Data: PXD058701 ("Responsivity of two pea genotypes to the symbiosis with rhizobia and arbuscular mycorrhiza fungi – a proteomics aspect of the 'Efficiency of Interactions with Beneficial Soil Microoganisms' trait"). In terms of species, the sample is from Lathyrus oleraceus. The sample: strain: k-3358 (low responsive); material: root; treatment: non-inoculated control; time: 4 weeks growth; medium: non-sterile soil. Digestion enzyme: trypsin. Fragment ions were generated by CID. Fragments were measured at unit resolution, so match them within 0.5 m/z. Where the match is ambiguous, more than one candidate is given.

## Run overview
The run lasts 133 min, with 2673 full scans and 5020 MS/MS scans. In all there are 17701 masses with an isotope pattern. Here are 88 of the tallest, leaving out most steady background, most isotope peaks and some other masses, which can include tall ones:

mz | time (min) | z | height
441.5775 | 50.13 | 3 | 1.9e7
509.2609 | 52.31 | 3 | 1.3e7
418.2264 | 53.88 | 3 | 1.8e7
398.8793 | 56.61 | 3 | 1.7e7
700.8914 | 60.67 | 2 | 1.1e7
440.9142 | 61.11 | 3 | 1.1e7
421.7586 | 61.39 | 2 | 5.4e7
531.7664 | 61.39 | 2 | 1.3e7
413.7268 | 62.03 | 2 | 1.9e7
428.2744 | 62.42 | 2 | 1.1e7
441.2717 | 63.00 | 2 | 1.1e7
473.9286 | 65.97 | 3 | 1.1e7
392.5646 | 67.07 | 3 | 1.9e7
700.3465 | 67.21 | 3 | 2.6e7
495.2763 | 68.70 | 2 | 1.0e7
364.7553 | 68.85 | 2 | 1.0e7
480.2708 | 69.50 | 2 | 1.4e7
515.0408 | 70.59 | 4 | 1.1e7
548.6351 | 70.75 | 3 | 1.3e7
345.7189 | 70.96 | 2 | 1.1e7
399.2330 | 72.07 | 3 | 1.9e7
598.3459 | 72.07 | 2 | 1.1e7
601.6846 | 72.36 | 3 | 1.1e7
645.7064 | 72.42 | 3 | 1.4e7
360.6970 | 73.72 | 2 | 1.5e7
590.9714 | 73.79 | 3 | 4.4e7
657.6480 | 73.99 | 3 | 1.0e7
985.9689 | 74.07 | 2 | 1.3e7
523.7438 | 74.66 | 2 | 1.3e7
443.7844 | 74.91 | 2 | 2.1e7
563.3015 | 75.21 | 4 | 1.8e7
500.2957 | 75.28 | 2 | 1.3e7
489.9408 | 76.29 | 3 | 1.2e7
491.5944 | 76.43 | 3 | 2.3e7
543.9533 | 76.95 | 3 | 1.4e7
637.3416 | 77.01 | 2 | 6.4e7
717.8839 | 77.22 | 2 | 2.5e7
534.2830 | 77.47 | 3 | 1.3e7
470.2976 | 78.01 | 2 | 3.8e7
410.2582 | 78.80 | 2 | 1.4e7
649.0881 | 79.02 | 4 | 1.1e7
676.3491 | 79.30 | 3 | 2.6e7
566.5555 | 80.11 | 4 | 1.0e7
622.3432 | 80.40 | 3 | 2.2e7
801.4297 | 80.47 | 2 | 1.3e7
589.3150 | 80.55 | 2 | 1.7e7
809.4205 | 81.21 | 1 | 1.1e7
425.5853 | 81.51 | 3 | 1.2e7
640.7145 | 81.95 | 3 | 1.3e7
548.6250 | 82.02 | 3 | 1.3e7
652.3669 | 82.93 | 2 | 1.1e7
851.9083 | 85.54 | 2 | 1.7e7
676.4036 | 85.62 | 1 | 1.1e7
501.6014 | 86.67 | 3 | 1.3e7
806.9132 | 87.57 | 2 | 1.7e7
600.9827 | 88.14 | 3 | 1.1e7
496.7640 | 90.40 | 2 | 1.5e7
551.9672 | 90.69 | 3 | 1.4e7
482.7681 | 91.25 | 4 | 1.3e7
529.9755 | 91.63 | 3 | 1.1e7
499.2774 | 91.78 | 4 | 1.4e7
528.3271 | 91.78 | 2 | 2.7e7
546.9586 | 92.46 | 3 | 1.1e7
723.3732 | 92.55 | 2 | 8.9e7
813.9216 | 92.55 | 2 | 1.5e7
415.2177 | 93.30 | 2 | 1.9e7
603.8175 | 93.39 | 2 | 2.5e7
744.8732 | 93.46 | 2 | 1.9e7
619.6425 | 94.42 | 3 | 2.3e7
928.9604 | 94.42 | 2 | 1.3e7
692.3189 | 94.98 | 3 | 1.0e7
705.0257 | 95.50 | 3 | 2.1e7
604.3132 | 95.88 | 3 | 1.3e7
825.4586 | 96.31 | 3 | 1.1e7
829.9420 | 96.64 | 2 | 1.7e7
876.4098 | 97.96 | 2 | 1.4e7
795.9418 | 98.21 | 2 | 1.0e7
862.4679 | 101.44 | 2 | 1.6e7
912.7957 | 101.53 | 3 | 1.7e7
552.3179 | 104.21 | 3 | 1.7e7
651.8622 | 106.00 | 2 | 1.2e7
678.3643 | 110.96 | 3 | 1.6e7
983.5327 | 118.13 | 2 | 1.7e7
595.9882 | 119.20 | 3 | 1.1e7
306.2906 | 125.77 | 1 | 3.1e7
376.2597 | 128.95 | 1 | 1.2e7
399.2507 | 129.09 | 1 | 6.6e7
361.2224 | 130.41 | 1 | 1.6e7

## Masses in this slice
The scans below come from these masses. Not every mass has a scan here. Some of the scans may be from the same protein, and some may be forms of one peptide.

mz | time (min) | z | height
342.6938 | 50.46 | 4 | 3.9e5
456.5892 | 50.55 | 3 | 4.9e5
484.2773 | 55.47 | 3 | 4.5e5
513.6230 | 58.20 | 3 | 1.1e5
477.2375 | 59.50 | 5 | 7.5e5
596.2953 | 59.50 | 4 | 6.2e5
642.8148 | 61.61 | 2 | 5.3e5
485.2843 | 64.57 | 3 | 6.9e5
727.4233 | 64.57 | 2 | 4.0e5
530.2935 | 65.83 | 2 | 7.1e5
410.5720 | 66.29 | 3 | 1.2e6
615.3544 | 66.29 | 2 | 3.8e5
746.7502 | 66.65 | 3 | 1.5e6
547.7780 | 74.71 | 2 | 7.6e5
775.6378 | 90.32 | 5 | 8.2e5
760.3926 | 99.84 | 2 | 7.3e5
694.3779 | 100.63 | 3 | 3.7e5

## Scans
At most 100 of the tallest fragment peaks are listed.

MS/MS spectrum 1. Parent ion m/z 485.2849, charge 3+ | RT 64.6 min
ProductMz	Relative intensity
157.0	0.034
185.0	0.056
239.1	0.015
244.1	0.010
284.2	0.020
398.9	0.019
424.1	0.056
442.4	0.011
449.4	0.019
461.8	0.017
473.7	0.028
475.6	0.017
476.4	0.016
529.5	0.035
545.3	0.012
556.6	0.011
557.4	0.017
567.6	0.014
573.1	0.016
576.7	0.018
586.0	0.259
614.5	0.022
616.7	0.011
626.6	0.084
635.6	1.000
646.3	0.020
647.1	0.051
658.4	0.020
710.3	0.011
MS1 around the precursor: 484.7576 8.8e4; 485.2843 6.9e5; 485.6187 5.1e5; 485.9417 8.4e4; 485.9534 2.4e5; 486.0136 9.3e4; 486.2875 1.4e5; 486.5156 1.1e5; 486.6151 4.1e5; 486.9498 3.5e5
Matched peaks:
157.0	a2+
185.0	b2+
529.5	y9++
586.0	y10++
626.6	y11-H2O++
635.6	y11++
658.4	y6+
Top candidate: ALVIRNETDVVPK (0.99)
Source protein: Phospholipase A1 (KIW84_073074, A0A9D4VQ94)

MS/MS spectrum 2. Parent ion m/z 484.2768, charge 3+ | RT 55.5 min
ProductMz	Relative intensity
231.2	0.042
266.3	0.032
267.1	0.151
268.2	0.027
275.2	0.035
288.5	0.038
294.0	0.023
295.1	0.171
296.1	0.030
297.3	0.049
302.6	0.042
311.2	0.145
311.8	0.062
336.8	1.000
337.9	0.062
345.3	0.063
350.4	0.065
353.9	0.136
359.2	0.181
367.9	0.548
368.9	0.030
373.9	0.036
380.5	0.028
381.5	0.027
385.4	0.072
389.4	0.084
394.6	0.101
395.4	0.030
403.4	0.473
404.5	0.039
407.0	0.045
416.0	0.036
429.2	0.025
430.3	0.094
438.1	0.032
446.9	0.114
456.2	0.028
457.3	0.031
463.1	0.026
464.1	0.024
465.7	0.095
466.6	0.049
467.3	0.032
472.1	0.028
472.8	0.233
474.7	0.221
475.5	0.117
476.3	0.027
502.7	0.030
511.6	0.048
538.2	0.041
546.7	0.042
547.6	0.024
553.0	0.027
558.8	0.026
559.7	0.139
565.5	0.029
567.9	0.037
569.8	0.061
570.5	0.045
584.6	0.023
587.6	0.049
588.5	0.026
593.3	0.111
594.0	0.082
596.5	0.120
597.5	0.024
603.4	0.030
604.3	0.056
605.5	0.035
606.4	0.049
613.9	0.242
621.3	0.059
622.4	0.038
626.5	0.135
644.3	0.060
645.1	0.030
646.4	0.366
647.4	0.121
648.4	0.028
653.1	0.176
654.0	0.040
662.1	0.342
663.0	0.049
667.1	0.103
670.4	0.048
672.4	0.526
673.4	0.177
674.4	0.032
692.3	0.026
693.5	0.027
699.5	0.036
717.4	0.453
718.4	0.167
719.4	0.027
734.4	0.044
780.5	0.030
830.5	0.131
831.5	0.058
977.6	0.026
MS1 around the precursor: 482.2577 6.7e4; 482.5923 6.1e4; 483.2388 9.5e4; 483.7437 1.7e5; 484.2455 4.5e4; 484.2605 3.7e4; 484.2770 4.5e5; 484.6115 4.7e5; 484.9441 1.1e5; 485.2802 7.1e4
Matched peaks:
311.2	b5++
367.9	b6++
403.4	b7++
430.3	y4+
446.9	b8++
457.3	b4-NH3+
593.3	y11++ or a5+
596.5	b11++
603.4	b5-H2O+
621.3	b5+
646.4	y6+
647.4	y6+ isotope
653.1	b12++ or y12-H2O++
662.1	y12++
717.4	y7+
718.4	y7+ isotope
734.4	b6+
830.5	y8+
831.5	y8+ isotope
977.6	y9+
Top candidate: KHHAFLASEAVIK (0.99)
Source protein: Ribosomal protein (KIW84_057210, A0A9D5AKQ6)

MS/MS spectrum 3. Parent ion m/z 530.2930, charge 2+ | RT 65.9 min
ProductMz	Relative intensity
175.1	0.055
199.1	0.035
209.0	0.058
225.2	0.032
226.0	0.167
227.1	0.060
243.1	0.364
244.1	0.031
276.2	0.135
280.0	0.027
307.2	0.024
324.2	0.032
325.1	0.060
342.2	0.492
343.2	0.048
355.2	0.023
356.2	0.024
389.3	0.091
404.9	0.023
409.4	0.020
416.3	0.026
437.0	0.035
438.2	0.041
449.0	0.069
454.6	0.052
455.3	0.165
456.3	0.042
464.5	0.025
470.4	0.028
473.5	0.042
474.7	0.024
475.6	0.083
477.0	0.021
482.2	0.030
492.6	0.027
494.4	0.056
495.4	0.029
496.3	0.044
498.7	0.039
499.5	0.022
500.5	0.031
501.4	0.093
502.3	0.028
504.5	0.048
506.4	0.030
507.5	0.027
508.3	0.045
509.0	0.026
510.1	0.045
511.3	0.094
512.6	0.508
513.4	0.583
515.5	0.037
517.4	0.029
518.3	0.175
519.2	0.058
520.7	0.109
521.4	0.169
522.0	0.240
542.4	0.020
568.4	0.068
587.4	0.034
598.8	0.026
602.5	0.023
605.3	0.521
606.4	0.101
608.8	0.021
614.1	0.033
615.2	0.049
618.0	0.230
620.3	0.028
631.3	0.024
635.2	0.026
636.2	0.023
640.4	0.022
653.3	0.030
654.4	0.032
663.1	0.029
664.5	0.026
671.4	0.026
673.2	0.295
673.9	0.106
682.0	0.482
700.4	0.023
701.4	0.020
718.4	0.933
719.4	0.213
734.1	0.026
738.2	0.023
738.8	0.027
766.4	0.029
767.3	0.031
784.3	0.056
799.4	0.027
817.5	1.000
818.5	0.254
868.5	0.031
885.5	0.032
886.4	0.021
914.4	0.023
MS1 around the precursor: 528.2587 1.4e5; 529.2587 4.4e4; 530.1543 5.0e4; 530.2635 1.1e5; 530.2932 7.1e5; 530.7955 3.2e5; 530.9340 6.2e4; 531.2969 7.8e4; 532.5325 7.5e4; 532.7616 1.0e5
Matched peaks:
175.1	y1+
226.0	b2-NH3+
243.1	b2+
276.2	y2+
324.2	b3-H2O+
325.1	b3-NH3+
342.2	b3+
389.3	y3+
455.3	b4+
456.3	b4+ isotope
501.4	y4-NH3+
502.3	y4-NH3+ isotope
518.3	y4+
519.2	y4+ isotope
521.4	precursor-H2O++
542.4	b5+
587.4	y5-H2O+
605.3	y5+
606.4	y5+ isotope
653.3	b6-H2O+
671.4	b6+
700.4	y6-H2O+
718.4	y6+
719.4	y6+ isotope
766.4	b7-H2O+
784.3	b7+
817.5	y7+
818.5	y7+ isotope
868.5	b8-NH3+
885.5	b8+
886.4	b8+ isotope
Top candidate: NQVLSEITR (0.99)
Source protein: Phospholipase A1 (KIW84_073074, A0A9D4VQ94)

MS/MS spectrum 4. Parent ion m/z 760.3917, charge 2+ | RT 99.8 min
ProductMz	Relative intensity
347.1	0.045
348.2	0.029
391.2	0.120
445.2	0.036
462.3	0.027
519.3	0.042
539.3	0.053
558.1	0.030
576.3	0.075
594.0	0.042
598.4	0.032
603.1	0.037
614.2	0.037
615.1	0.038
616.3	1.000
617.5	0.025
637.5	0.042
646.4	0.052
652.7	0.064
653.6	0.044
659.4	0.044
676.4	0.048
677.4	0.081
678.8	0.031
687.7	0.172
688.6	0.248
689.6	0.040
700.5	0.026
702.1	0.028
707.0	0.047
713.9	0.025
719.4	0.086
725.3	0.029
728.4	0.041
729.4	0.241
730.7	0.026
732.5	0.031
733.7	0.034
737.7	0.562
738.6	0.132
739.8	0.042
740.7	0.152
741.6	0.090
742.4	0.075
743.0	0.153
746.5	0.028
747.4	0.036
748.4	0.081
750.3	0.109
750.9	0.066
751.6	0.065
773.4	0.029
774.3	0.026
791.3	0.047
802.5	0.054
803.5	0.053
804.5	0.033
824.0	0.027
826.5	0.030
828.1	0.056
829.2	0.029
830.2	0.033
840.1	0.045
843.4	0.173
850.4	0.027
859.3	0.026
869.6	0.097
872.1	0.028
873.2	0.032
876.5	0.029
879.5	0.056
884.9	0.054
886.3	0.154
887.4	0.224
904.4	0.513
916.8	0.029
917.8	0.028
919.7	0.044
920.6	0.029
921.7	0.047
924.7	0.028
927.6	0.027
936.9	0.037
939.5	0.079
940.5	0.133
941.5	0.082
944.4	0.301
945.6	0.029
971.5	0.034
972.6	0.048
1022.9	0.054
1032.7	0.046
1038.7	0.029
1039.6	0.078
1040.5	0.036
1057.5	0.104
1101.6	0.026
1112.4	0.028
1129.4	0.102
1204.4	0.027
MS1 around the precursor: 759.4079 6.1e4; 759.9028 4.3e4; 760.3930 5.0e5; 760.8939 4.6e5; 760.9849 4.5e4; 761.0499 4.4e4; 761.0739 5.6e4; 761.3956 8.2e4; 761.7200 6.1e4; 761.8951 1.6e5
Matched peaks:
391.2	y3+
462.3	y4+
519.3	y5+
576.3	b5+
616.3	y6+
617.5	y6+ isotope
659.4	b6-H2O+
677.4	b6+
729.4	y7+
773.4	b7-H2O+
791.3	b7+
843.4	y8+
886.3	b8-H2O+
887.4	b8-NH3+
904.4	b8+
944.4	y9+
945.6	y9+ isotope
1039.6	y10-H2O+
1057.5	y10+
1129.4	b11+
Top candidate: DLSFLTNLPGASER (0.99)
Source protein: NAD-dependent epimerase/dehydratase domain-containing protein (KIW84_033839, A0A9D5B3M5)

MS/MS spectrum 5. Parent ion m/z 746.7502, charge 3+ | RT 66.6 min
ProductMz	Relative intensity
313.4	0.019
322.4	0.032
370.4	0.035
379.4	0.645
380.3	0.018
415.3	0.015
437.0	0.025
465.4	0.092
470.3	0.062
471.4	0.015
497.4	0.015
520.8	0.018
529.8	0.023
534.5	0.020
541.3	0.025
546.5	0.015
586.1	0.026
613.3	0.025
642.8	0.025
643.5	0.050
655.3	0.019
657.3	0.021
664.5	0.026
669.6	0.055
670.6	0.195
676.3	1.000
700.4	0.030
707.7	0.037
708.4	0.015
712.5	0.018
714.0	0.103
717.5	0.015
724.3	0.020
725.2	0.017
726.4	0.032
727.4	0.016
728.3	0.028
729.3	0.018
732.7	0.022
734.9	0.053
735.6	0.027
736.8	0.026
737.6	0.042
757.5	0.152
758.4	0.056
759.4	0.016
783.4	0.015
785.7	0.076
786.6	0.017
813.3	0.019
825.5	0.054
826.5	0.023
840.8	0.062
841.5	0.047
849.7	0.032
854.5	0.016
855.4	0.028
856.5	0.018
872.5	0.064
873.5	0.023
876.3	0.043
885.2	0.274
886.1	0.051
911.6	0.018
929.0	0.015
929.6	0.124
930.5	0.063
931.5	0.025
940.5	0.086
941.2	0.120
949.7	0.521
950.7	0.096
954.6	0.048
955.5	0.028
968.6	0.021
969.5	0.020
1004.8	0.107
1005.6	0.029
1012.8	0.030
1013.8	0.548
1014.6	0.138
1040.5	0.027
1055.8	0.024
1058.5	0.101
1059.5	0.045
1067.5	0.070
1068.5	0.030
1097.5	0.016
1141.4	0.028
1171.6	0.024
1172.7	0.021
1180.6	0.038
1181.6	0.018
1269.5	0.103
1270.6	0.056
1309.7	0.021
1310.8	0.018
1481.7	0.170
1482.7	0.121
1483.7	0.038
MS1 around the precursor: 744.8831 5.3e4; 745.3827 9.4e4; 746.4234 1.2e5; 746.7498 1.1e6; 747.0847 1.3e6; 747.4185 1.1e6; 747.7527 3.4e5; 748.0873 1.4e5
Matched peaks: no assignments
Top candidate: unassigned

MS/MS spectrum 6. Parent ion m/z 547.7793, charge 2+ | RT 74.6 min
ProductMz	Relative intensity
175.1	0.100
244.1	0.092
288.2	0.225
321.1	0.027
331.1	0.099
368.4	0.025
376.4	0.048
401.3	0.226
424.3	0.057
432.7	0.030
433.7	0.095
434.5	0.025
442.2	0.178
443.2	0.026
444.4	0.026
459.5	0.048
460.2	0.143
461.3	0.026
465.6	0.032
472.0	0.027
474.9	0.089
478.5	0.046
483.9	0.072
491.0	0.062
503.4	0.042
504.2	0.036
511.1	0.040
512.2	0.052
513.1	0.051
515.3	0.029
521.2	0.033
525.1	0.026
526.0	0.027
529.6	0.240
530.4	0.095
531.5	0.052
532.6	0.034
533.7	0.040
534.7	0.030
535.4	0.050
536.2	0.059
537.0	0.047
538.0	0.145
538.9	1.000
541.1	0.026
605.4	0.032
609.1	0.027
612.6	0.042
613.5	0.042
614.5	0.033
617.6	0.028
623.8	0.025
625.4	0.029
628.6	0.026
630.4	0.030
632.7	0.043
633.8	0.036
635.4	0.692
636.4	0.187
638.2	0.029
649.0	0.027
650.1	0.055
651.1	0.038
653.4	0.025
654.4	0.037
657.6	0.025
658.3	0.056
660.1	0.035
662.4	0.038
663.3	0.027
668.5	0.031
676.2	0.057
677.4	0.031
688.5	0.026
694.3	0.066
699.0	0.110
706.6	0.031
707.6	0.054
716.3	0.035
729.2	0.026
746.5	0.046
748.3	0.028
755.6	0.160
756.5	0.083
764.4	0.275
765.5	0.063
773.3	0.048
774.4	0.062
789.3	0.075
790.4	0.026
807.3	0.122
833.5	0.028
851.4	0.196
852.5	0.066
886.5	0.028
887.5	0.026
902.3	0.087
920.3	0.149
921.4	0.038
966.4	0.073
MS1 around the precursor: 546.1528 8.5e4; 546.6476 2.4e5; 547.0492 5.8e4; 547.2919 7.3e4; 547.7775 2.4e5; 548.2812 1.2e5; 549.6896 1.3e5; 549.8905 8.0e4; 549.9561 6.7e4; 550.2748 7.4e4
Matched peaks:
175.1	y1+
244.1	b3+
288.2	y2+
331.1	b4+
401.3	y3+
442.2	b5-H2O+
443.2	b5-H2O+ isotope
460.2	b5+
461.3	b5+ isotope
474.9	y8-H2O++
538.9	precursor-H2O++
635.4	y5+
636.4	y5+ isotope
676.2	b7-H2O+
677.4	b7-H2O+ isotope
694.3	b7+
764.4	y6+
765.5	y6+ isotope
789.3	b8-H2O+
790.4	b8-H2O+ isotope
807.3	b8+
833.5	y7-H2O+
851.4	y7+
852.5	y7+ isotope
902.3	b9-H2O+
920.3	b9+
921.4	b9+ isotope
966.4	y8+
Top candidate: AGDSESFLLR (0.99)
Source protein: Phospholipase A1 (KIW84_073074, A0A9D4VQ94)

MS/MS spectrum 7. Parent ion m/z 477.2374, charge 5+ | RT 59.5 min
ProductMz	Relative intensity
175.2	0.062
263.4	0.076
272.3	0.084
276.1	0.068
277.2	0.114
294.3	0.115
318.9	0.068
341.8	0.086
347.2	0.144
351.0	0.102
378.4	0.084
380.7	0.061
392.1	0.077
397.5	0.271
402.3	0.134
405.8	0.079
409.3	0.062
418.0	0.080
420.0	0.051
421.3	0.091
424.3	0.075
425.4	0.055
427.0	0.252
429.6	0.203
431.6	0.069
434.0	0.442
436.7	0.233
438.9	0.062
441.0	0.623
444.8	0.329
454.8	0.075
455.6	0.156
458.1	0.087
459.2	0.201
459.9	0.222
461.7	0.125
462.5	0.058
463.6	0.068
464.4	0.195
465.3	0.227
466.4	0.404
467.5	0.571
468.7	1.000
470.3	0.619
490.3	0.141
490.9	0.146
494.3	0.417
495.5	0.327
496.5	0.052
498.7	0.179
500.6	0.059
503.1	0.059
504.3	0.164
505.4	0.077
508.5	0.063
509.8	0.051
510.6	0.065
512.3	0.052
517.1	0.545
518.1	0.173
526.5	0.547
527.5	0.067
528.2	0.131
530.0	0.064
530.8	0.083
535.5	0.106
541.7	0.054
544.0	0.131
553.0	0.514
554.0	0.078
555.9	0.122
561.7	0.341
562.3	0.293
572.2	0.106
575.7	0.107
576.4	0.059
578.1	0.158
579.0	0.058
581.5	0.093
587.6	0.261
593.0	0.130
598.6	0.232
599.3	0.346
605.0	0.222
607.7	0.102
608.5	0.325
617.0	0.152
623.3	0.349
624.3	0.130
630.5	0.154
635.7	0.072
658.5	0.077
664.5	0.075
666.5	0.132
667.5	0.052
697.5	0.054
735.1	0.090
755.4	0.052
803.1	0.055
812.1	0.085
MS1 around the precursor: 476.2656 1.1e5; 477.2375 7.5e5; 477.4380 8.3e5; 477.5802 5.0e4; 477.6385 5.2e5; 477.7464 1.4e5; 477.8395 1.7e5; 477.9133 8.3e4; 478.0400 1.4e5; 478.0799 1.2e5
Matched peaks:
175.2	y1+
276.1	y2+
347.2	y3+
424.3	b4+
444.8	y12+++
494.3	y4+
526.5	b9++
553.0	y10++
561.7	y15+++
617.0	y11++
623.3	y5+
624.3	y5+ isotope
666.5	y12++
735.1	y13++
812.1	b15++
Top candidate: HKGTFETIHVQDATGHEFATR (0.99)
Source protein: 40S ribosomal protein S4 (KIW84_021041, A0A9D4YCE0)

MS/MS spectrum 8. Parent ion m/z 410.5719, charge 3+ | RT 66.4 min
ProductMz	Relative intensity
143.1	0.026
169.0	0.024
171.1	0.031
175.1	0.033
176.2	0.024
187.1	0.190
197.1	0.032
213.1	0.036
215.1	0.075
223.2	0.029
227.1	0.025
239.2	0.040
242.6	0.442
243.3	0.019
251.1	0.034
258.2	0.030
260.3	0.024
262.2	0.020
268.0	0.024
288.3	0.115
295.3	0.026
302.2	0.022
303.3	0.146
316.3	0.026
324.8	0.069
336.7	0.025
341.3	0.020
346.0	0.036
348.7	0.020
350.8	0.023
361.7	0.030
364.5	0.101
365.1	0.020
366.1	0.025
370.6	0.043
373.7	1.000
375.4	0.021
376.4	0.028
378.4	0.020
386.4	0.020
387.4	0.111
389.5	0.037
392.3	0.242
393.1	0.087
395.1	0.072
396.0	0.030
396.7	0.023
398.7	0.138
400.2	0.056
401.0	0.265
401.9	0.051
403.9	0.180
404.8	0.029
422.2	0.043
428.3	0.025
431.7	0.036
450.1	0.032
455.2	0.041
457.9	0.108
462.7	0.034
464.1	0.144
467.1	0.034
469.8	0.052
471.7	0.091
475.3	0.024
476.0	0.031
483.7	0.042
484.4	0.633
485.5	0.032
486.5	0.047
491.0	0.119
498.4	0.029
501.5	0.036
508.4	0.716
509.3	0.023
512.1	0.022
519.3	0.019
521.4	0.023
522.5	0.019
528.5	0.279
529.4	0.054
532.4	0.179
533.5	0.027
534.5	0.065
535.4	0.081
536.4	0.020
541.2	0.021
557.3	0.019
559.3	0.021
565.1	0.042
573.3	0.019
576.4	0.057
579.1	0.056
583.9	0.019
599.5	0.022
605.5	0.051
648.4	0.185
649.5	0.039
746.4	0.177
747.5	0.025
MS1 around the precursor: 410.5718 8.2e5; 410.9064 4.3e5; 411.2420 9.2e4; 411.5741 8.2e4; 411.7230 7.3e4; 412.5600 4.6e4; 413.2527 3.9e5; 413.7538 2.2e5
Matched peaks:
175.1	y1+
215.1	b2+
242.6	y4++
288.3	y2+
373.7	b6++
387.4	y3+
471.7	b8++
484.4	y4+
485.5	y4+ isotope
508.4	y8++
528.5	b9++
746.4	b6+
747.5	b6+ isotope
Top candidate: TIRYPDPVIR (0.99)
Source protein: 40S ribosomal protein S4 (KIW84_021041, A0A9D4YCE0)

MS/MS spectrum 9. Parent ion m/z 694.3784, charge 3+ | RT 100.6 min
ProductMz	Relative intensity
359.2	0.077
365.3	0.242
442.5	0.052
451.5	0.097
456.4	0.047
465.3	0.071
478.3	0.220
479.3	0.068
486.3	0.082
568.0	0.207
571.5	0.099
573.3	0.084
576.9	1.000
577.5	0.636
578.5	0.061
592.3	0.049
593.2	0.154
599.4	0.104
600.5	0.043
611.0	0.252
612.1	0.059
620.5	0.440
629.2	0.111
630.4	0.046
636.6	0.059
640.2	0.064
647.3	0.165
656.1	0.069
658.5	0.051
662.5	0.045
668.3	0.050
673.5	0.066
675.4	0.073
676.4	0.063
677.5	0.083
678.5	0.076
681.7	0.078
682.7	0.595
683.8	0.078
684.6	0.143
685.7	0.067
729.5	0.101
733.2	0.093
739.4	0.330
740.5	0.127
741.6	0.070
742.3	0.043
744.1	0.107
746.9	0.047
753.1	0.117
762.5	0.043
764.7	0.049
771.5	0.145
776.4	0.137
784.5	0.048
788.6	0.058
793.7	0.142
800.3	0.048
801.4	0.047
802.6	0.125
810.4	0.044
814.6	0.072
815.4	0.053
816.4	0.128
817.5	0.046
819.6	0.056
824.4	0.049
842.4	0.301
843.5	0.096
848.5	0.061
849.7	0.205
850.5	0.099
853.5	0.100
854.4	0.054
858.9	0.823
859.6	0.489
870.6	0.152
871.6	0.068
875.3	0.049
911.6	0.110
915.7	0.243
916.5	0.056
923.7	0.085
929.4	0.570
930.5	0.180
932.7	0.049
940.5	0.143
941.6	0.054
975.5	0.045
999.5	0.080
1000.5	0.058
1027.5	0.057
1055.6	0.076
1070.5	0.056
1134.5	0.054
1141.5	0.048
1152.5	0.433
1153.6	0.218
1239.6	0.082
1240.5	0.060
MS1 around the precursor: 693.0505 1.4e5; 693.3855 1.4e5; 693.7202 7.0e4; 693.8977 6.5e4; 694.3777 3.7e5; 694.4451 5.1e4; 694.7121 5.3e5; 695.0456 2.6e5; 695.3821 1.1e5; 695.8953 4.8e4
Matched peaks:
365.3	y3+
465.3	b9++
478.3	y4+
479.3	y4+ isotope
486.3	b4+
568.0	y10-H2O++
571.5	b11++
576.9	y10++
577.5	y5+
578.5	y5+ isotope
599.4	b5+
600.5	b5+ isotope
620.5	y11++
744.1	b14-H2O++
753.1	b14++
771.5	b7+
802.6	b15++
824.4	b8-H2O+
842.4	b8+
843.5	b8+ isotope
853.5	y7+
854.4	y7+ isotope
858.9	b16++
911.6	y17-H2O++ or b9-H2O+
923.7	b17-H2O++
929.4	b9+
930.5	b9+ isotope
940.5	y8+
941.6	y8+ isotope
1055.6	y9+
1141.5	b11+
1152.5	y10+
1153.6	y10+ isotope
1239.6	y11+
1240.5	y11+ isotope
Top candidate: LKEDITAASPDSYLVLFAK (0.99)
Source protein: Bet v I/Major latex protein domain-containing protein (KIW84_061206, A0A9D4W2C8)

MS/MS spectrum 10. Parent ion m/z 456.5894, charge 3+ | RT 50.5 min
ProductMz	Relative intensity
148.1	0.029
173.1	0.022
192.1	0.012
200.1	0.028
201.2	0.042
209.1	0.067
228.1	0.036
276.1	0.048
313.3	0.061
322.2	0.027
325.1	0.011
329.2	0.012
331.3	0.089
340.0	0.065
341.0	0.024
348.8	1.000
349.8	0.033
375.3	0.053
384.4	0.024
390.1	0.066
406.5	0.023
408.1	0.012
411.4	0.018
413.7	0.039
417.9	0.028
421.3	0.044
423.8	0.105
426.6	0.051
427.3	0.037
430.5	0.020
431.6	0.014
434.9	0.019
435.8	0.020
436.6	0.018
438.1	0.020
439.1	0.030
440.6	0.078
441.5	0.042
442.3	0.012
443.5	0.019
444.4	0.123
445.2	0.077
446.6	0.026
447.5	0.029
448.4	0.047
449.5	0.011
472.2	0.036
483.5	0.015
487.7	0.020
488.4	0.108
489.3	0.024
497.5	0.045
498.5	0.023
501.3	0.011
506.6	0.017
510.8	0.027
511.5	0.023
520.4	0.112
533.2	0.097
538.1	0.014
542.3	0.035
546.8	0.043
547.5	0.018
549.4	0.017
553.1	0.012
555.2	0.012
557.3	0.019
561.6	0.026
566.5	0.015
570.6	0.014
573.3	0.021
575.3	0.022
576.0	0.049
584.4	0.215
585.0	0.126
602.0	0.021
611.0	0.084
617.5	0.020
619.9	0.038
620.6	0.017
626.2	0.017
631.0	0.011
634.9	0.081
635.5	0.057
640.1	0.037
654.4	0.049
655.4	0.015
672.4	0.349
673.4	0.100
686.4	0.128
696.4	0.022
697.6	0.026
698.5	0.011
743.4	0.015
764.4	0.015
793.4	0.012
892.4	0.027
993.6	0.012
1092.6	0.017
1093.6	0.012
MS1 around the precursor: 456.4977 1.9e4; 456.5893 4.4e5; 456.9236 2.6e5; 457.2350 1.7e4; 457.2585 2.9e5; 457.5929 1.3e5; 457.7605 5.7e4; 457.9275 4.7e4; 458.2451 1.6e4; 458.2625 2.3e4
Matched peaks:
148.1	y1+
173.1	a2+
201.2	b2+
276.1	y2+
348.8	y6++
375.3	y3+
423.8	y11+++
427.3	b4-NH3+
444.4	b4+
488.4	y4+
489.3	y4+ isotope
497.5	b9++
520.4	y9++
584.4	y10++
611.0	b11++
634.9	y11++
672.4	b6+
673.4	b6+ isotope
696.4	y6+
Top candidate: VTKDIDAHLVKE (0.99)
Source protein: Bet v I/Major latex protein domain-containing protein (KIW84_061206, A0A9D4W2C8)

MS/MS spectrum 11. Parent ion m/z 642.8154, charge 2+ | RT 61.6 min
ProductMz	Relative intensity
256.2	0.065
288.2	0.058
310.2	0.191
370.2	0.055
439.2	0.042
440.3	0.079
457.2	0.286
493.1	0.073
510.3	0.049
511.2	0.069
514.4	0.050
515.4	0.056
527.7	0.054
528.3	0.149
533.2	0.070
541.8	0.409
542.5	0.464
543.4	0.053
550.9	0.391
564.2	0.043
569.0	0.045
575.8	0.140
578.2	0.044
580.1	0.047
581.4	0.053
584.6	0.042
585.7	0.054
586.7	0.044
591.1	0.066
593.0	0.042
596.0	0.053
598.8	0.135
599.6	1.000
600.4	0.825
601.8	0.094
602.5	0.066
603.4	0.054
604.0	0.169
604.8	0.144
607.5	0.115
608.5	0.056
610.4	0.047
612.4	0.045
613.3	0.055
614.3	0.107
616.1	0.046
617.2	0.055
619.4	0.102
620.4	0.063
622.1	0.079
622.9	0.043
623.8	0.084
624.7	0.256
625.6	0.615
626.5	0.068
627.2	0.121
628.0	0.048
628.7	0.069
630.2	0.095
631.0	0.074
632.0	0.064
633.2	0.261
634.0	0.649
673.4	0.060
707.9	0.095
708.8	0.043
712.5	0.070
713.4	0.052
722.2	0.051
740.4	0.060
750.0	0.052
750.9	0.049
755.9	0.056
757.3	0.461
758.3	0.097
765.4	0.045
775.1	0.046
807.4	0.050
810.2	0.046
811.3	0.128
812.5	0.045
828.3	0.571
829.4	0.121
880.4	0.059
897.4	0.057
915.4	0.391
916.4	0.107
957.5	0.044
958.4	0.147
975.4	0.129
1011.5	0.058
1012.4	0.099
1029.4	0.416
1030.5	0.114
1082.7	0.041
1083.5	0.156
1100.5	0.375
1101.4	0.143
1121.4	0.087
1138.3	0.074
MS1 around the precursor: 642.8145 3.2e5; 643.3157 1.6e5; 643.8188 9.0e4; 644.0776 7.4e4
Matched peaks:
256.2	b3+
310.2	y2+
370.2	b4+
457.2	y3+ or b5+
528.3	y4+ or b6+
550.9	y10++
607.5	y11++
614.3	a7+
634.0	precursor-H2O++
757.3	y6+
758.3	y6+ isotope
811.3	b9-NH3+ or y7-NH3+
828.3	y7+
829.4	y7+ isotope
897.4	y8-H2O+
915.4	y8+
916.4	y8+ isotope
957.5	b10-H2O+
958.4	b10-NH3+
975.4	b10+
1011.5	y9-H2O+
1012.4	y9-NH3+
1029.4	y9+
1030.5	y9+ isotope
1083.5	y10-NH3+
1100.5	y10+
1101.4	y10+ isotope
1121.4	b11-NH3+
Top candidate: ALANSANDAFYK (0.99)
Source protein: Hypersensitive-induced response protein-like protein 1 (KIW84_041712, A0A9D4XDQ2)

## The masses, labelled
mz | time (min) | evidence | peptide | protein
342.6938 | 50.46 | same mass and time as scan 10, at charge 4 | VTKDIDAHLVKE | Bet v I/Major latex protein domain-containing protein (A0A9D4W2C8)
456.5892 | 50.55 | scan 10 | VTKDIDAHLVKE | Bet v I/Major latex protein domain-containing protein (A0A9D4W2C8)
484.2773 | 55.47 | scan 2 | KHHAFLASEAVIK | Ribosomal protein (A0A9D5AKQ6)
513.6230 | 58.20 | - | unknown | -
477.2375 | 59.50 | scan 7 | HKGTFETIHVQDATGHEFATR | 40S ribosomal protein S4 (A0A9D4YCE0)
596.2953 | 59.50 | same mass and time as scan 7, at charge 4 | HKGTFETIHVQDATGHEFATR | 40S ribosomal protein S4 (A0A9D4YCE0)
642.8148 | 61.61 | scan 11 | ALANSANDAFYK | Hypersensitive-induced response protein-like protein 1 (A0A9D4XDQ2)
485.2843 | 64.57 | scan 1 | ALVIRNETDVVPK | Phospholipase A1 (A0A9D4VQ94)
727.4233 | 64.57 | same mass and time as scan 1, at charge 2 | ALVIRNETDVVPK | Phospholipase A1 (A0A9D4VQ94)
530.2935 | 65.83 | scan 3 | NQVLSEITR | Phospholipase A1 (A0A9D4VQ94)
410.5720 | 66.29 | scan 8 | TIRYPDPVIR | 40S ribosomal protein S4 (A0A9D4YCE0)
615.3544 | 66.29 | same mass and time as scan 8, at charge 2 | TIRYPDPVIR | 40S ribosomal protein S4 (A0A9D4YCE0)
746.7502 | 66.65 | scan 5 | unknown | -
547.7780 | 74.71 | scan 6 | AGDSESFLLR | Phospholipase A1 (A0A9D4VQ94)
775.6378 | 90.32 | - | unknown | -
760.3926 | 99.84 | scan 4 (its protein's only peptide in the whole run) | DLSFLTNLPGASER | NAD-dependent epimerase/dehydratase domain-containing protein (A0A9D5B3M5) (rests on one peptide)
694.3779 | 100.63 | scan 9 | LKEDITAASPDSYLVLFAK | Bet v I/Major latex protein domain-containing protein (A0A9D4W2C8)

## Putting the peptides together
- Scans 1, 3 and 6: 3 peptides of Phospholipase A1 (KIW84_073074, A0A9D4VQ94). These scans cover residues 91-100, 189-197 and 273-285 of its 393 residues.
- Scans 7 and 8: 2 peptides of 40S ribosomal protein S4 (KIW84_021041, A0A9D4YCE0). These scans cover residues 146-155 and 201-221 of its 265 residues.
- Scans 9 and 10: 2 peptides of Bet v I/Major latex protein domain-containing protein (KIW84_061206, A0A9D4W2C8). These scans cover residues 122-152 of its 152 residues.